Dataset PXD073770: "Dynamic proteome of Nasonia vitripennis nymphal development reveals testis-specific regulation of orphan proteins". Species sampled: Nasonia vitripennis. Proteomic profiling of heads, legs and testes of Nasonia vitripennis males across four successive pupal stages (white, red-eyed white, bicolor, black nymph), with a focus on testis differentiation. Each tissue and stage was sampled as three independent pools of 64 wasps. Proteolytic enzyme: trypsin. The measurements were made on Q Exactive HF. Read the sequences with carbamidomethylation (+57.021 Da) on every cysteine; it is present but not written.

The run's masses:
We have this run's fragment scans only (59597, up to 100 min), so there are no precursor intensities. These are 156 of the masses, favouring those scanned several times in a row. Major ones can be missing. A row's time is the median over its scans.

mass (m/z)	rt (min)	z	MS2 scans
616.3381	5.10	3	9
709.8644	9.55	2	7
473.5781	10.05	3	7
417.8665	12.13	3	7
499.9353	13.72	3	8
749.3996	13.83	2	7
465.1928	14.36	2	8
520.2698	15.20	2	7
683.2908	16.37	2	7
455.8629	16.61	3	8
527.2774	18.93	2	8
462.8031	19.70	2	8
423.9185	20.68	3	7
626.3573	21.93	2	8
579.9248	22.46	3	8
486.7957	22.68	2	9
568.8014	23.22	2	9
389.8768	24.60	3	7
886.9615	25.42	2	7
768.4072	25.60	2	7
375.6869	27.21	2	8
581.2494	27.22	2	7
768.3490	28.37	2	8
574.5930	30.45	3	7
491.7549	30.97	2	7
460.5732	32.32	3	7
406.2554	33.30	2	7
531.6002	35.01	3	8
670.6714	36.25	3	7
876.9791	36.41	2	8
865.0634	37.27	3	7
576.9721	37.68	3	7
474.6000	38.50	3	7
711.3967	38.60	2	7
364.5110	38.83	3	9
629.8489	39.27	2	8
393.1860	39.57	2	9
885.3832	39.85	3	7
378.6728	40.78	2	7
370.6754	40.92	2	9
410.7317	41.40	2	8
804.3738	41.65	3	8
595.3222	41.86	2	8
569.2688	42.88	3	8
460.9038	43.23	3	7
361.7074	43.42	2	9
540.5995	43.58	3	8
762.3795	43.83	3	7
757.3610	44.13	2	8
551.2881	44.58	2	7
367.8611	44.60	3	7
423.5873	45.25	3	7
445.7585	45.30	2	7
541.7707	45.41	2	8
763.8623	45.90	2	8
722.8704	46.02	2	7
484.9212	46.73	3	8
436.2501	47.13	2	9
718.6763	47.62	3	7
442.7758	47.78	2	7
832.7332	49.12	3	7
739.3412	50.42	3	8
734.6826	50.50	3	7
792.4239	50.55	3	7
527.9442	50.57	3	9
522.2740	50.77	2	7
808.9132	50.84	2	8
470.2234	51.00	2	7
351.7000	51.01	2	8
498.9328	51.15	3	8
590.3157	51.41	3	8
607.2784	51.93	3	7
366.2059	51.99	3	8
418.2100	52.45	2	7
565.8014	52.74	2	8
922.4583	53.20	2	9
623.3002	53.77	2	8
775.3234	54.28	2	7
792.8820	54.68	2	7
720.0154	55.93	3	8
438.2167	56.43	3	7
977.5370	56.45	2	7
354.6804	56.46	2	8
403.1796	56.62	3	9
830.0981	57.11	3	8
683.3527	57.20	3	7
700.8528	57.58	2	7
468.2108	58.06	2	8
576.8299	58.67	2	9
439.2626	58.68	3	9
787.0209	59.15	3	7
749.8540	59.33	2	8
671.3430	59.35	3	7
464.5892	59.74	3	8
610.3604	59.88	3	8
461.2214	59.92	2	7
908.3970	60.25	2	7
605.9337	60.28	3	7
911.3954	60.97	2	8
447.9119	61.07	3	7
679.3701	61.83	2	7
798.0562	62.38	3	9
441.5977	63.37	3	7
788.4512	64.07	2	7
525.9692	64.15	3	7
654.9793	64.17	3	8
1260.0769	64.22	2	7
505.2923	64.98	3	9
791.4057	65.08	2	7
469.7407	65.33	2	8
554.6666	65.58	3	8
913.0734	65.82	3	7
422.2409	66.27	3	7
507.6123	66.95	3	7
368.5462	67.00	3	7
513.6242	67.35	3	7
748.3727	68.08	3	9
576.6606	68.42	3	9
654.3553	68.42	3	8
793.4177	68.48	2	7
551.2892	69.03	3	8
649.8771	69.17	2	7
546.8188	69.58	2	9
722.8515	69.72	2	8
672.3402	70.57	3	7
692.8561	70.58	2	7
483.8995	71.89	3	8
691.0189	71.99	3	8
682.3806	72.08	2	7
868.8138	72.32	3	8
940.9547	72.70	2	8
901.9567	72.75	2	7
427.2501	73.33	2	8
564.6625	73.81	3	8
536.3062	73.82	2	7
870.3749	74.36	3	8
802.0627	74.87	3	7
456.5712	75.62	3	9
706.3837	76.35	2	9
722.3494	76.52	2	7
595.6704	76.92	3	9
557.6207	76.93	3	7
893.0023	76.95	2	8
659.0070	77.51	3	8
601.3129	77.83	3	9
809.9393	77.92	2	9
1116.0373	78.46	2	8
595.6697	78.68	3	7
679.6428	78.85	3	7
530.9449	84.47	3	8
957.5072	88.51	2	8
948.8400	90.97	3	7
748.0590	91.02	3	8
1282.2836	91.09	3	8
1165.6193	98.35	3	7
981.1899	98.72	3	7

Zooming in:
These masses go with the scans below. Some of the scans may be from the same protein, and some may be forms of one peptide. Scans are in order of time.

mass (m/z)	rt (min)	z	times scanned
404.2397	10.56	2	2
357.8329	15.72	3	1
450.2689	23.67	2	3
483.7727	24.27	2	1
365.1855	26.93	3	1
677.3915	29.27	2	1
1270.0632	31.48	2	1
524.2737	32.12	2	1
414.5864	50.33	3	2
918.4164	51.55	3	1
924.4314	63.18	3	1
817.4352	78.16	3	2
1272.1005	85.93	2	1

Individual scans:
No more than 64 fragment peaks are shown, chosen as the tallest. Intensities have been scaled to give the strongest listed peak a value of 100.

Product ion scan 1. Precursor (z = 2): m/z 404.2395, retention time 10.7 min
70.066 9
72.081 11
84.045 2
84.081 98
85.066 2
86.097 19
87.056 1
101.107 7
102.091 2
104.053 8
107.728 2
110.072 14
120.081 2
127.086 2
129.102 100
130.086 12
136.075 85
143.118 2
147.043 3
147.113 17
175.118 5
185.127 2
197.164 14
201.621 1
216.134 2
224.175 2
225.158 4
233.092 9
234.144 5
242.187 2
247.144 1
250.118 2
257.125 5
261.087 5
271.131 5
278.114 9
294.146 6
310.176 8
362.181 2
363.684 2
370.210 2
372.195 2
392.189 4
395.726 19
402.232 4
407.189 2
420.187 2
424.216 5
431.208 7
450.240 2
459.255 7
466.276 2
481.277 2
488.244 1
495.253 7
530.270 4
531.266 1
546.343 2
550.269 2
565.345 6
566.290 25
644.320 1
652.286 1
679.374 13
Fragment assignments:
- y1, 147.113
- y2, 310.176
- y3, 424.216
- y4, 495.253
- y5, 566.290
- y6, 679.374
- b2, 242.187
- y1-H2O, 129.102
- y1-NH3, 130.086
- y3-NH3, 407.189
- b2-H2O, 224.175
- b2-NH3, 225.158
- b5-NH3, 481.277
- a1, 101.107
- precursor-NH3^2+, 395.726
- int(AAN), 257.125
- int(LAAN), 370.210
- int(AANY), 420.187
- Imm-K-NH3, 84.081
- Imm-L/I, 86.097
- Imm-N, 87.056
- Imm-Y, 136.075
Rank 1: KLAANYK
Estimated probability: 99%
Protein: Peptidoglycan-recognition protein (100117452, A0A7M6UDC7)

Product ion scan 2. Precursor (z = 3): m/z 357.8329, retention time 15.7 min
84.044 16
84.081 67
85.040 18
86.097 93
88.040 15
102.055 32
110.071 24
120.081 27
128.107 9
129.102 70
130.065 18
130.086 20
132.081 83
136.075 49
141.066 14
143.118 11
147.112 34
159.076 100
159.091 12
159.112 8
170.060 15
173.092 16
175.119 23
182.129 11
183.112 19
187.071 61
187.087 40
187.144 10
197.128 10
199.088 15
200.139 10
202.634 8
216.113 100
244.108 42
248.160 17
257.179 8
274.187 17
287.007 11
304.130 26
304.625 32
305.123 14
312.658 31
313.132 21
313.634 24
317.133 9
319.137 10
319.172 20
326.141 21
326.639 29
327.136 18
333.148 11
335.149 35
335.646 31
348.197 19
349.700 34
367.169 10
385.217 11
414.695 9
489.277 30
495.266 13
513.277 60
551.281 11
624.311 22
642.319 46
Fragment assignments:
- y1, 147.112
- y2, 248.160
- y3, 385.217
- y5, 513.277
- y6, 642.319
- y8^2+, 414.695
- b2, 244.108
- y1-H2O, 129.102
- y1-NH3, 130.086
- y5-H2O, 495.266
- y6-H2O, 624.311
- y6-H2O^2+, 312.658
- a2, 216.113
- int(GAHT), 367.169
- Imm-E-H2O, 84.044
- Imm-K-NH3, 84.081
- Imm-D, 88.040
- Imm-E, 102.055
- Imm-H, 110.071
- Imm-W, 159.091
Rank 1: GWDAEGAHTK
Estimated probability: 99%
Protein: Peptidoglycan-recognition protein (100117452, A0A7M6UDC7)

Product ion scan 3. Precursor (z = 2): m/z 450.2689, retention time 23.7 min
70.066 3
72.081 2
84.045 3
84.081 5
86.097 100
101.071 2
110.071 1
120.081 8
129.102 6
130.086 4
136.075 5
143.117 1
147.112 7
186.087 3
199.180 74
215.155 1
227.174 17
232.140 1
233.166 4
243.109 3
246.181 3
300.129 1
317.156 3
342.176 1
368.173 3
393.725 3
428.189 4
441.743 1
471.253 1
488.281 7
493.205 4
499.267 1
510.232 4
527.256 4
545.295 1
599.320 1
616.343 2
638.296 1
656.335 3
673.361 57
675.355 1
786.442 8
Fragment assignments:
- y1, 147.112
- y2, 246.181
- y4, 488.281
- y5, 616.343
- y6, 673.361
- y7, 786.442
- y7^2+, 393.725
- b2, 227.174
- y1-H2O, 129.102
- y1-NH3, 130.086
- y4-NH3, 471.253
- y6-NH3, 656.335
- a2, 199.180
- int(GQ), 186.087
- int(QN), 243.109
- int(GQN), 300.129
- int(NQV), 342.176
- int(GQNQ), 428.189
- Imm-V, 72.081
- Imm-Q-NH3, 84.045
- Imm-K-NH3, 84.081
- Imm-L/I, 86.097
- Imm-Q, 101.071
Rank 1: LLGQNQVK
Estimated probability: 99%
Protein: Peptidoglycan-recognition protein (100117452, A0A7M6UDC7)

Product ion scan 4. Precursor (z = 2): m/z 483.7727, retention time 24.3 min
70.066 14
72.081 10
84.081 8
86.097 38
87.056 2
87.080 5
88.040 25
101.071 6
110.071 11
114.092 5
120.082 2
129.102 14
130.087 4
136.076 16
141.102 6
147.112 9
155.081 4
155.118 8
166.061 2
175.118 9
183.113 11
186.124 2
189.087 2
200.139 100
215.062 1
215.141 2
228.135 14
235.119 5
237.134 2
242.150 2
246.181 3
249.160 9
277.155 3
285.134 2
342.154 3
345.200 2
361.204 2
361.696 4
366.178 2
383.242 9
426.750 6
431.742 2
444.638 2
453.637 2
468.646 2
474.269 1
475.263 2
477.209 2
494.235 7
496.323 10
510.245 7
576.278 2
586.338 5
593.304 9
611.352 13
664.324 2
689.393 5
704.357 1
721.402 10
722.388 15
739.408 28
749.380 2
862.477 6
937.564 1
Fragment assignments:
- y1, 147.112
- y2, 246.181
- y3, 383.242
- y4, 496.323
- y5, 611.352
- y6, 739.408
- y7^2+, 426.750
- b2, 228.135
- y1-H2O, 129.102
- y1-NH3, 130.087
- y6-H2O, 721.402
- y6-NH3, 722.388
- y6-H2O^2+, 361.204
- y6-NH3^2+, 361.696
- a1, 87.056
- a2, 200.139
- precursor-NH3^2+, 475.263
- int(HV), 237.134
- int(IQ), 242.150
- int(DLH), 366.178
- int(QDLH), 494.235
- Imm-V, 72.081
- Imm-K-NH3, 84.081
- Imm-L/I, 86.097
- Imm-D, 88.040
- Imm-Q, 101.071
- Imm-H, 110.071
Rank 1: NIQDLHVK
Estimated probability: 99%
Protein: Peptidoglycan-recognition protein (100117452, A0A7M6UDC7)

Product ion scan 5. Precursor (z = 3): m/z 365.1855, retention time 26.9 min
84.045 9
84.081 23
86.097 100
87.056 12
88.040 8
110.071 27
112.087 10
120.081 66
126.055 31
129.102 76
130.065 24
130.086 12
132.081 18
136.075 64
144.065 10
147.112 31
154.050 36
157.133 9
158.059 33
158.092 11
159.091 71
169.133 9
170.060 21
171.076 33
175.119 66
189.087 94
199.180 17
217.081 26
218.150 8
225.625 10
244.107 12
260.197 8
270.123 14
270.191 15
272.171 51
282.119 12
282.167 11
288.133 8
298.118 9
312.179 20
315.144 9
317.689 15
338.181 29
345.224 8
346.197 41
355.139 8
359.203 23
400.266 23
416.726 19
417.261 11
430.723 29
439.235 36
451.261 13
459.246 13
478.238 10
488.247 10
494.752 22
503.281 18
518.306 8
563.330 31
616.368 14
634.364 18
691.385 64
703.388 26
Fragment assignments:
- y1, 175.119
- y2, 272.171
- y3, 400.266
- y4, 563.330
- y4^2+, 282.167
- y5, 634.364
- y5^2+, 317.689
- y6, 691.385
- y6^2+, 346.197
- y7^2+, 439.235
- b2, 217.081
- y1-NH3, 158.092
- y7-NH3^2+, 430.723
- y8-H2O^2+, 494.752
- a2, 189.087
- int(WG), 244.107
- int(WGA), 315.144
- Imm-E-H2O, 84.045
- Imm-K-NH3, 84.081
- Imm-R-NH3, 112.087
- Imm-Y, 136.075
- Imm-W, 159.091
Rank 1: SEWGAYKPR
Estimated probability: 99%
Protein: Peptidoglycan-recognition protein (100117452, A0A7M6UDC7)

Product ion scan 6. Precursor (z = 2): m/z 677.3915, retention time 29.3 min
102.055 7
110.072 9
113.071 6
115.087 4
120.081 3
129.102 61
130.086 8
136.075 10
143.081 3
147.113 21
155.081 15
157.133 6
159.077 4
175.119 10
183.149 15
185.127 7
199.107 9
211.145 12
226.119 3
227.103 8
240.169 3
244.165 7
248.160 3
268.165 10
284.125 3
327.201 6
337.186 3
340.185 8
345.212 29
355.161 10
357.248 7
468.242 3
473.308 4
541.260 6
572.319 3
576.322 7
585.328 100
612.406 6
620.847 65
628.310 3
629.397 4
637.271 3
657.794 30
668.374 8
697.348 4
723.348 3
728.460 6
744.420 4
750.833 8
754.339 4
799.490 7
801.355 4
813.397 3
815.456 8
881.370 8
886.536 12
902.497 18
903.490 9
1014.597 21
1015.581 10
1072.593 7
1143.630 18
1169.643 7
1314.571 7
Fragment assignments:
- y1, 147.113
- y2, 248.160
- y3, 345.212
- y4, 473.308
- y7, 728.460
- y8, 799.490
- y9, 886.536
- y11, 1014.597
- y12, 1143.630
- y12^2+, 572.319
- y13^2+, 620.847
- b2, 211.145
- b3, 340.185
- b5, 468.242
- b8, 697.348
- y1-H2O, 129.102
- y1-NH3, 130.086
- y3-H2O, 327.201
- a2, 183.149
- precursor-H2O^2+, 668.374
- int(PEG), 284.125
- int(PEGA), 355.161
- Imm-E, 102.055
Rank 1: LPEGASAALAKPTK
Estimated probability: 99%
Protein: Uncharacterized protein (A0A7M7IMZ6)

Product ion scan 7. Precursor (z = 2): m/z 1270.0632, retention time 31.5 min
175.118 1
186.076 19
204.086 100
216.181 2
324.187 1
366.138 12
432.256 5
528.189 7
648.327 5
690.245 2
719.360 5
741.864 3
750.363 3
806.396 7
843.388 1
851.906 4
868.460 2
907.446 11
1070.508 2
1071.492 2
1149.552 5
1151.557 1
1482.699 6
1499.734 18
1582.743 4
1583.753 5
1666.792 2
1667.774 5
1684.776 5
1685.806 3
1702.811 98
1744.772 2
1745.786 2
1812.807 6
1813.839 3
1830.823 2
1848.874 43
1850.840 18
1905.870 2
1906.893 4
Fragment assignments:
- y1, 175.118
- y4, 432.256
- y6, 648.327
- y7, 719.360
- y8, 806.396
- y9, 907.446
- y10, 1070.508
- HexNAc-H2O oxonium, 186.076
- HexNAc oxonium, 204.086
- HexHexNAc oxonium, 366.138
- Hex2HexNAc oxonium, 528.189
- Y0^2+, 750.363
- Y1^2+, 851.906
- Y0, 1499.734
- Y1, 1702.811
- Y1+Fuc, 1848.874
- Y2, 1905.870
Rank 1: LTTN(HexNAc2Hex3Fuc1)YTSASETGVR at M+1
Estimated probability: 90%
Protein: Uncharacterized protein (A0A7M7IMZ6)

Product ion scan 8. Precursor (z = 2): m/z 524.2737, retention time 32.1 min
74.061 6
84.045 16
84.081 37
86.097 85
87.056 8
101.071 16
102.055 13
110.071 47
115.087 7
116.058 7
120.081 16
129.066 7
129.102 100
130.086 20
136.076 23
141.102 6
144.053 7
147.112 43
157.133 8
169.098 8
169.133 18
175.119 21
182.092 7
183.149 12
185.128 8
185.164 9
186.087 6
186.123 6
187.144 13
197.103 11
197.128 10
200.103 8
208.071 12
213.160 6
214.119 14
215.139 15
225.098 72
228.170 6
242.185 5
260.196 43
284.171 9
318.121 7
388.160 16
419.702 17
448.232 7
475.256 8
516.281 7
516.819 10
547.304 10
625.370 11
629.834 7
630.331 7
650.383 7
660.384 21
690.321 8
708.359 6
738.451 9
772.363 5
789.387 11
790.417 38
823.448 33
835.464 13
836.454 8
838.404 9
Fragment assignments:
- y1, 175.119
- y3, 448.232
- y4, 547.304
- y5, 660.384
- y6, 823.448
- b2, 225.098
- b3, 388.160
- y2-NH3, 318.121
- a2, 197.103
- Imm-L/I, 86.097
- Imm-H, 110.071
- Imm-Y, 136.076
Rank 1: SHYLVICR
Estimated probability: 99%
Protein: Uncharacterized protein (A0A7M7IMZ6)

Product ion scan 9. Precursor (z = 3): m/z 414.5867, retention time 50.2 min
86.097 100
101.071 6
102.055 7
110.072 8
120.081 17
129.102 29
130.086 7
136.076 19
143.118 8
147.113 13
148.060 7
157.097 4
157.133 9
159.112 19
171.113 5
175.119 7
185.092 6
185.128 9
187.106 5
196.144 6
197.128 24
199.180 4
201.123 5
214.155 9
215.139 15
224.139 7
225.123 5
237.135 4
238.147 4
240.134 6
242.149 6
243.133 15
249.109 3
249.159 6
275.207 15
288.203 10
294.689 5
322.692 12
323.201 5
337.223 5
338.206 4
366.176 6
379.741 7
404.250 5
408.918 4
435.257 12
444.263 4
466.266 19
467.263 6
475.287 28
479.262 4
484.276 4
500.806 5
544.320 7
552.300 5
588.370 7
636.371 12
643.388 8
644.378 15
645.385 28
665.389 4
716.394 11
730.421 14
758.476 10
Fragment assignments:
- y1, 147.113
- y2, 275.207
- y3, 404.250
- y4, 475.287
- y4^2+, 238.147
- y5, 588.370
- y5^2+, 294.689
- y6^2+, 323.201
- y7, 758.476
- y7^2+, 379.741
- y8^2+, 444.263
- y9^2+, 500.806
- b2, 242.149
- b4, 484.276
- y1-H2O, 129.102
- y1-NH3, 130.086
- y8-H2O^2+, 435.257
- b2-H2O, 224.139
- b2-NH3, 225.123
- b3-H2O, 337.223
- b3-NH3, 338.206
- b4-H2O, 466.266
- b6-H2O, 636.371
- a1, 101.071
- a2, 214.155
- int(LG-CO), 143.118
- int(LA-CO), 157.133
- int(LG), 171.113
- int(LA), 185.128
- int(LE-CO), 215.139
- int(LE), 243.133
- Imm-L/I, 86.097
- Imm-E, 102.055
Rank 1: QLLELGLAEKK
Estimated probability: 99%
Protein: Peptidoglycan-recognition protein (100117452, A0A7M6UDC7)

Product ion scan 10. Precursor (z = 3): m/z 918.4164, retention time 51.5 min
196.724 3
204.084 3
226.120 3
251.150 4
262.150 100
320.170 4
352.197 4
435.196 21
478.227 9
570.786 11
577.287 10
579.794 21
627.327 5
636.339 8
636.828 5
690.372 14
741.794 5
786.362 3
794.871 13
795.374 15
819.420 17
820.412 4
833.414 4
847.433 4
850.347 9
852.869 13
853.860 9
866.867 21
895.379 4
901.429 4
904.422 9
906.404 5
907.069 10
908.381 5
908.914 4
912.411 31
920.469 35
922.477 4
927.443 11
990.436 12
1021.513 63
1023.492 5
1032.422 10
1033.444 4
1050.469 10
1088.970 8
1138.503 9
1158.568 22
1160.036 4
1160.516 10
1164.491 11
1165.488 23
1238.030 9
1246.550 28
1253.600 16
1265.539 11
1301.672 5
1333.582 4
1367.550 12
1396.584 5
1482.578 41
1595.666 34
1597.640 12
Fragment assignments:
- y2, 262.150
- y4, 478.227
- y5, 577.287
- y6, 690.372
- y7, 819.420
- y8, 920.469
- y9, 1021.513
- y10, 1158.568
- y10^2+, 579.794
- y11^2+, 636.339
- y14^2+, 794.871
- y16^2+, 908.914
- y21^2+, 1160.036
- b2, 320.170
- b3, 435.196
- b7, 850.347
- b9, 1050.469
- b10, 1165.488
- b12, 1367.550
- b13, 1482.578
- b13^2+, 741.794
- b14, 1595.666
- b15^2+, 866.867
- b18^2+, 1032.422
- b19^2+, 1088.970
- b20^2+, 1138.503
- b22^2+, 1246.550
- y10-H2O^2+, 570.786
- y11-H2O^2+, 627.327
- y14-NH3^2+, 786.362
- b9-NH3, 1033.444
- b16-H2O^2+, 908.381
- b22-NH3^2+, 1238.030
- precursor-H2O^3+, 912.411
- int(LH), 251.150
- int(LHT), 352.197
- y14^2+ isotope, 795.374
Rank 1: YRDPCSASLDSDDLHTTELVTDSR
Estimated probability: 99%
Protein: Uncharacterized protein (A0A7M7IMZ6)

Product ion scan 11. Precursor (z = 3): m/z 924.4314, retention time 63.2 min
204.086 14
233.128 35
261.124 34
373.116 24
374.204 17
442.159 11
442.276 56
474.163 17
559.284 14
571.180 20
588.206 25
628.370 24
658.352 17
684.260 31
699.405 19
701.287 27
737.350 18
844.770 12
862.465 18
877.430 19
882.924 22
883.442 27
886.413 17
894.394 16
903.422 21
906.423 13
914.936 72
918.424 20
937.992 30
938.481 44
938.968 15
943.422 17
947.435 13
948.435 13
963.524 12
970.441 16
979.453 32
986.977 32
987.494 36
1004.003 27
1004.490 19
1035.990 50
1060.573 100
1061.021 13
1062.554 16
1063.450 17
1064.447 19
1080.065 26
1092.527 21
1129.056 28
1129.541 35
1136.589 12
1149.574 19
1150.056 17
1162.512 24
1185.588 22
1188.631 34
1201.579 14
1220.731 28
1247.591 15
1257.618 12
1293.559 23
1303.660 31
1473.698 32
Fragment assignments:
- y4, 442.276
- y6, 628.370
- y7, 699.405
- y8, 862.465
- y9, 963.524
- y10, 1060.573
- y11, 1188.631
- y12, 1303.660
- y16^2+, 886.413
- y17^2+, 914.936
- y18^2+, 979.453
- y19^2+, 1035.990
- y20^2+, 1092.527
- y21^2+, 1149.574
- y23^2+, 1257.618
- b3, 373.116
- b4, 474.163
- b5, 588.206
- b6, 701.287
- b8, 943.422
- y16-H2O^2+, 877.430
- y17-NH3^2+, 906.423
- y18-H2O^2+, 970.441
- b5-NH3, 571.180
- b6-NH3, 684.260
- b19-H2O^2+, 1063.450
- precursor-H2O^3+, 918.424
Rank 1: CPDTNILEGPM(ox)SHDQPTYASVPGIR
Estimated probability: 99%
Protein: Uncharacterized protein (A0A7M7IMZ6)

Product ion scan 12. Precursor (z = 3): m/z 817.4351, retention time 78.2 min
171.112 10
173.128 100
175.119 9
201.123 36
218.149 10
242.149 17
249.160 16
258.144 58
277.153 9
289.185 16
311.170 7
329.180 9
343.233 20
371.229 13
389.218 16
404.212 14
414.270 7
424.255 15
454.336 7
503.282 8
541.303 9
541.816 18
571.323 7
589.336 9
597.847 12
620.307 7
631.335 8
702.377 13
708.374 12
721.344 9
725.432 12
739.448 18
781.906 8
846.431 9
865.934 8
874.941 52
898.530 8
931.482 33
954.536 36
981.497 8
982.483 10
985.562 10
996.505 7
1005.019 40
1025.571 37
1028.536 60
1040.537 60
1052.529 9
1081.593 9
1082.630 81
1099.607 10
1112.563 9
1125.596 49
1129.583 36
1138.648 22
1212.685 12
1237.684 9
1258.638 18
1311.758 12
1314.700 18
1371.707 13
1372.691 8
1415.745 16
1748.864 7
Fragment assignments:
- y2, 218.149
- y3, 289.185
- y4, 404.212
- y5, 503.282
- y6, 631.335
- y7, 702.377
- y9, 931.482
- y10, 1028.536
- y11, 1129.583
- y13, 1314.700
- y14, 1415.745
- y14^2+, 708.374
- y15^2+, 781.906
- y16^2+, 846.431
- y17, 1748.864
- y17^2+, 874.941
- y19^2+, 1005.019
- y20^2+, 1040.537
- y22^2+, 1125.596
- b2, 201.123
- b3, 258.144
- b4, 371.229
- b6, 589.336
- y11-NH3, 1112.563
- y17-H2O^2+, 865.934
- y19-NH3^2+, 996.505
- b5-H2O, 424.255
- b6-H2O, 571.323
- a2, 173.128
- a4, 343.233
- int(IG), 171.112
- int(GIA), 242.149
- int(GIAF), 389.218
Rank 1: SIGIAFIGEFTGKTPTQAQVDAAK
Estimated probability: 99%
Protein: Peptidoglycan-recognition protein (100117452, A0A7M6UDC7)

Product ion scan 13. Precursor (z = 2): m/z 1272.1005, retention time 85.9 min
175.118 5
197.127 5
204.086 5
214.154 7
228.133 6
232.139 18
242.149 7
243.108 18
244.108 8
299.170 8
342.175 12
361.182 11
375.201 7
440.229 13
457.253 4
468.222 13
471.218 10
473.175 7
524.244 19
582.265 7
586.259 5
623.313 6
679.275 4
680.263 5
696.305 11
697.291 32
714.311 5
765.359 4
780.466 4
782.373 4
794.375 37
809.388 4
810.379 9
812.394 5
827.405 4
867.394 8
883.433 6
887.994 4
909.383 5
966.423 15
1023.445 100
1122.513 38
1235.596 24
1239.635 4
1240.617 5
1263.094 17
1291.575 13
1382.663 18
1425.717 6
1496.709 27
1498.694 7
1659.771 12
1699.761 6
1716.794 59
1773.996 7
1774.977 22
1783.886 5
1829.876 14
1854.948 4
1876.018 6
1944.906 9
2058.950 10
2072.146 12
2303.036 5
Fragment assignments:
- y1, 175.118
- y2, 232.139
- y3, 361.182
- y4, 524.244
- y5, 623.313
- y7, 794.375
- y9, 966.423
- y10, 1023.445
- y11, 1122.513
- y12, 1235.596
- y13, 1382.663
- y14, 1496.709
- y15, 1659.771
- y16, 1716.794
- y17, 1829.876
- y18, 1944.906
- y19, 2058.950
- b2, 242.149
- b3, 299.170
- b6, 714.311
- b7, 827.405
- y16-NH3, 1699.761
- b4-NH3, 468.222
- b5-NH3, 582.265
- b6-H2O, 696.305
- b6-NH3, 697.291
- b7-H2O, 809.388
- b7-NH3, 810.379
- b8-NH3, 867.394
- b11-NH3, 1291.575
- a2, 214.154
- precursor-H2O^2+, 1263.094
- int(GW), 244.108
- int(NFL), 375.201
- int(GWND), 473.175
Rank 1: QLGWNDIGYNFLVGGDGNVYEGR
Estimated probability: 99%
Protein: Peptidoglycan-recognition protein (100117452, A0A7M6UDC7)

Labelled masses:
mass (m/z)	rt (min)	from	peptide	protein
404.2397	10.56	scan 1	KLAANYK	Peptidoglycan-recognition protein (A0A7M6UDC7)
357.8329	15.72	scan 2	GWDAEGAHTK	Peptidoglycan-recognition protein (A0A7M6UDC7)
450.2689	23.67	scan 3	LLGQNQVK	Peptidoglycan-recognition protein (A0A7M6UDC7)
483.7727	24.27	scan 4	NIQDLHVK	Peptidoglycan-recognition protein (A0A7M6UDC7)
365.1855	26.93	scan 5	SEWGAYKPR	Peptidoglycan-recognition protein (A0A7M6UDC7)
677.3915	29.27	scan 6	LPEGASAALAKPTK	Uncharacterized protein (A0A7M7IMZ6)
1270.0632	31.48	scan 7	LTTN(HexNAc2Hex3Fuc1)YTSASETGVR at M+1	Uncharacterized protein (A0A7M7IMZ6)
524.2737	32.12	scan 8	SHYLVICR	Uncharacterized protein (A0A7M7IMZ6)
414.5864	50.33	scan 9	QLLELGLAEKK	Peptidoglycan-recognition protein (A0A7M6UDC7)
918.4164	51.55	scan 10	YRDPCSASLDSDDLHTTELVTDSR	Uncharacterized protein (A0A7M7IMZ6)
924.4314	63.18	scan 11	CPDTNILEGPM(ox)SHDQPTYASVPGIR	Uncharacterized protein (A0A7M7IMZ6)
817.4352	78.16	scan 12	SIGIAFIGEFTGKTPTQAQVDAAK	Peptidoglycan-recognition protein (A0A7M6UDC7)
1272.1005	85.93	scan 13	QLGWNDIGYNFLVGGDGNVYEGR	Peptidoglycan-recognition protein (A0A7M6UDC7)

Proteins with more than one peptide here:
- Scans 1, 2, 3, 4, 5, 9, 12 and 13: 8 peptides of Peptidoglycan-recognition protein (100117452, A0A7M6UDC7). These scans cover residues 37-45, 81-121 and 127-175 of its 198 residues.
- Scans 6, 7, 8, 10 and 11: 5 peptides of Uncharacterized protein (A0A7M7IMZ6). These scans cover residues 164-191, 233-256 and 294-326 of its 378 residues.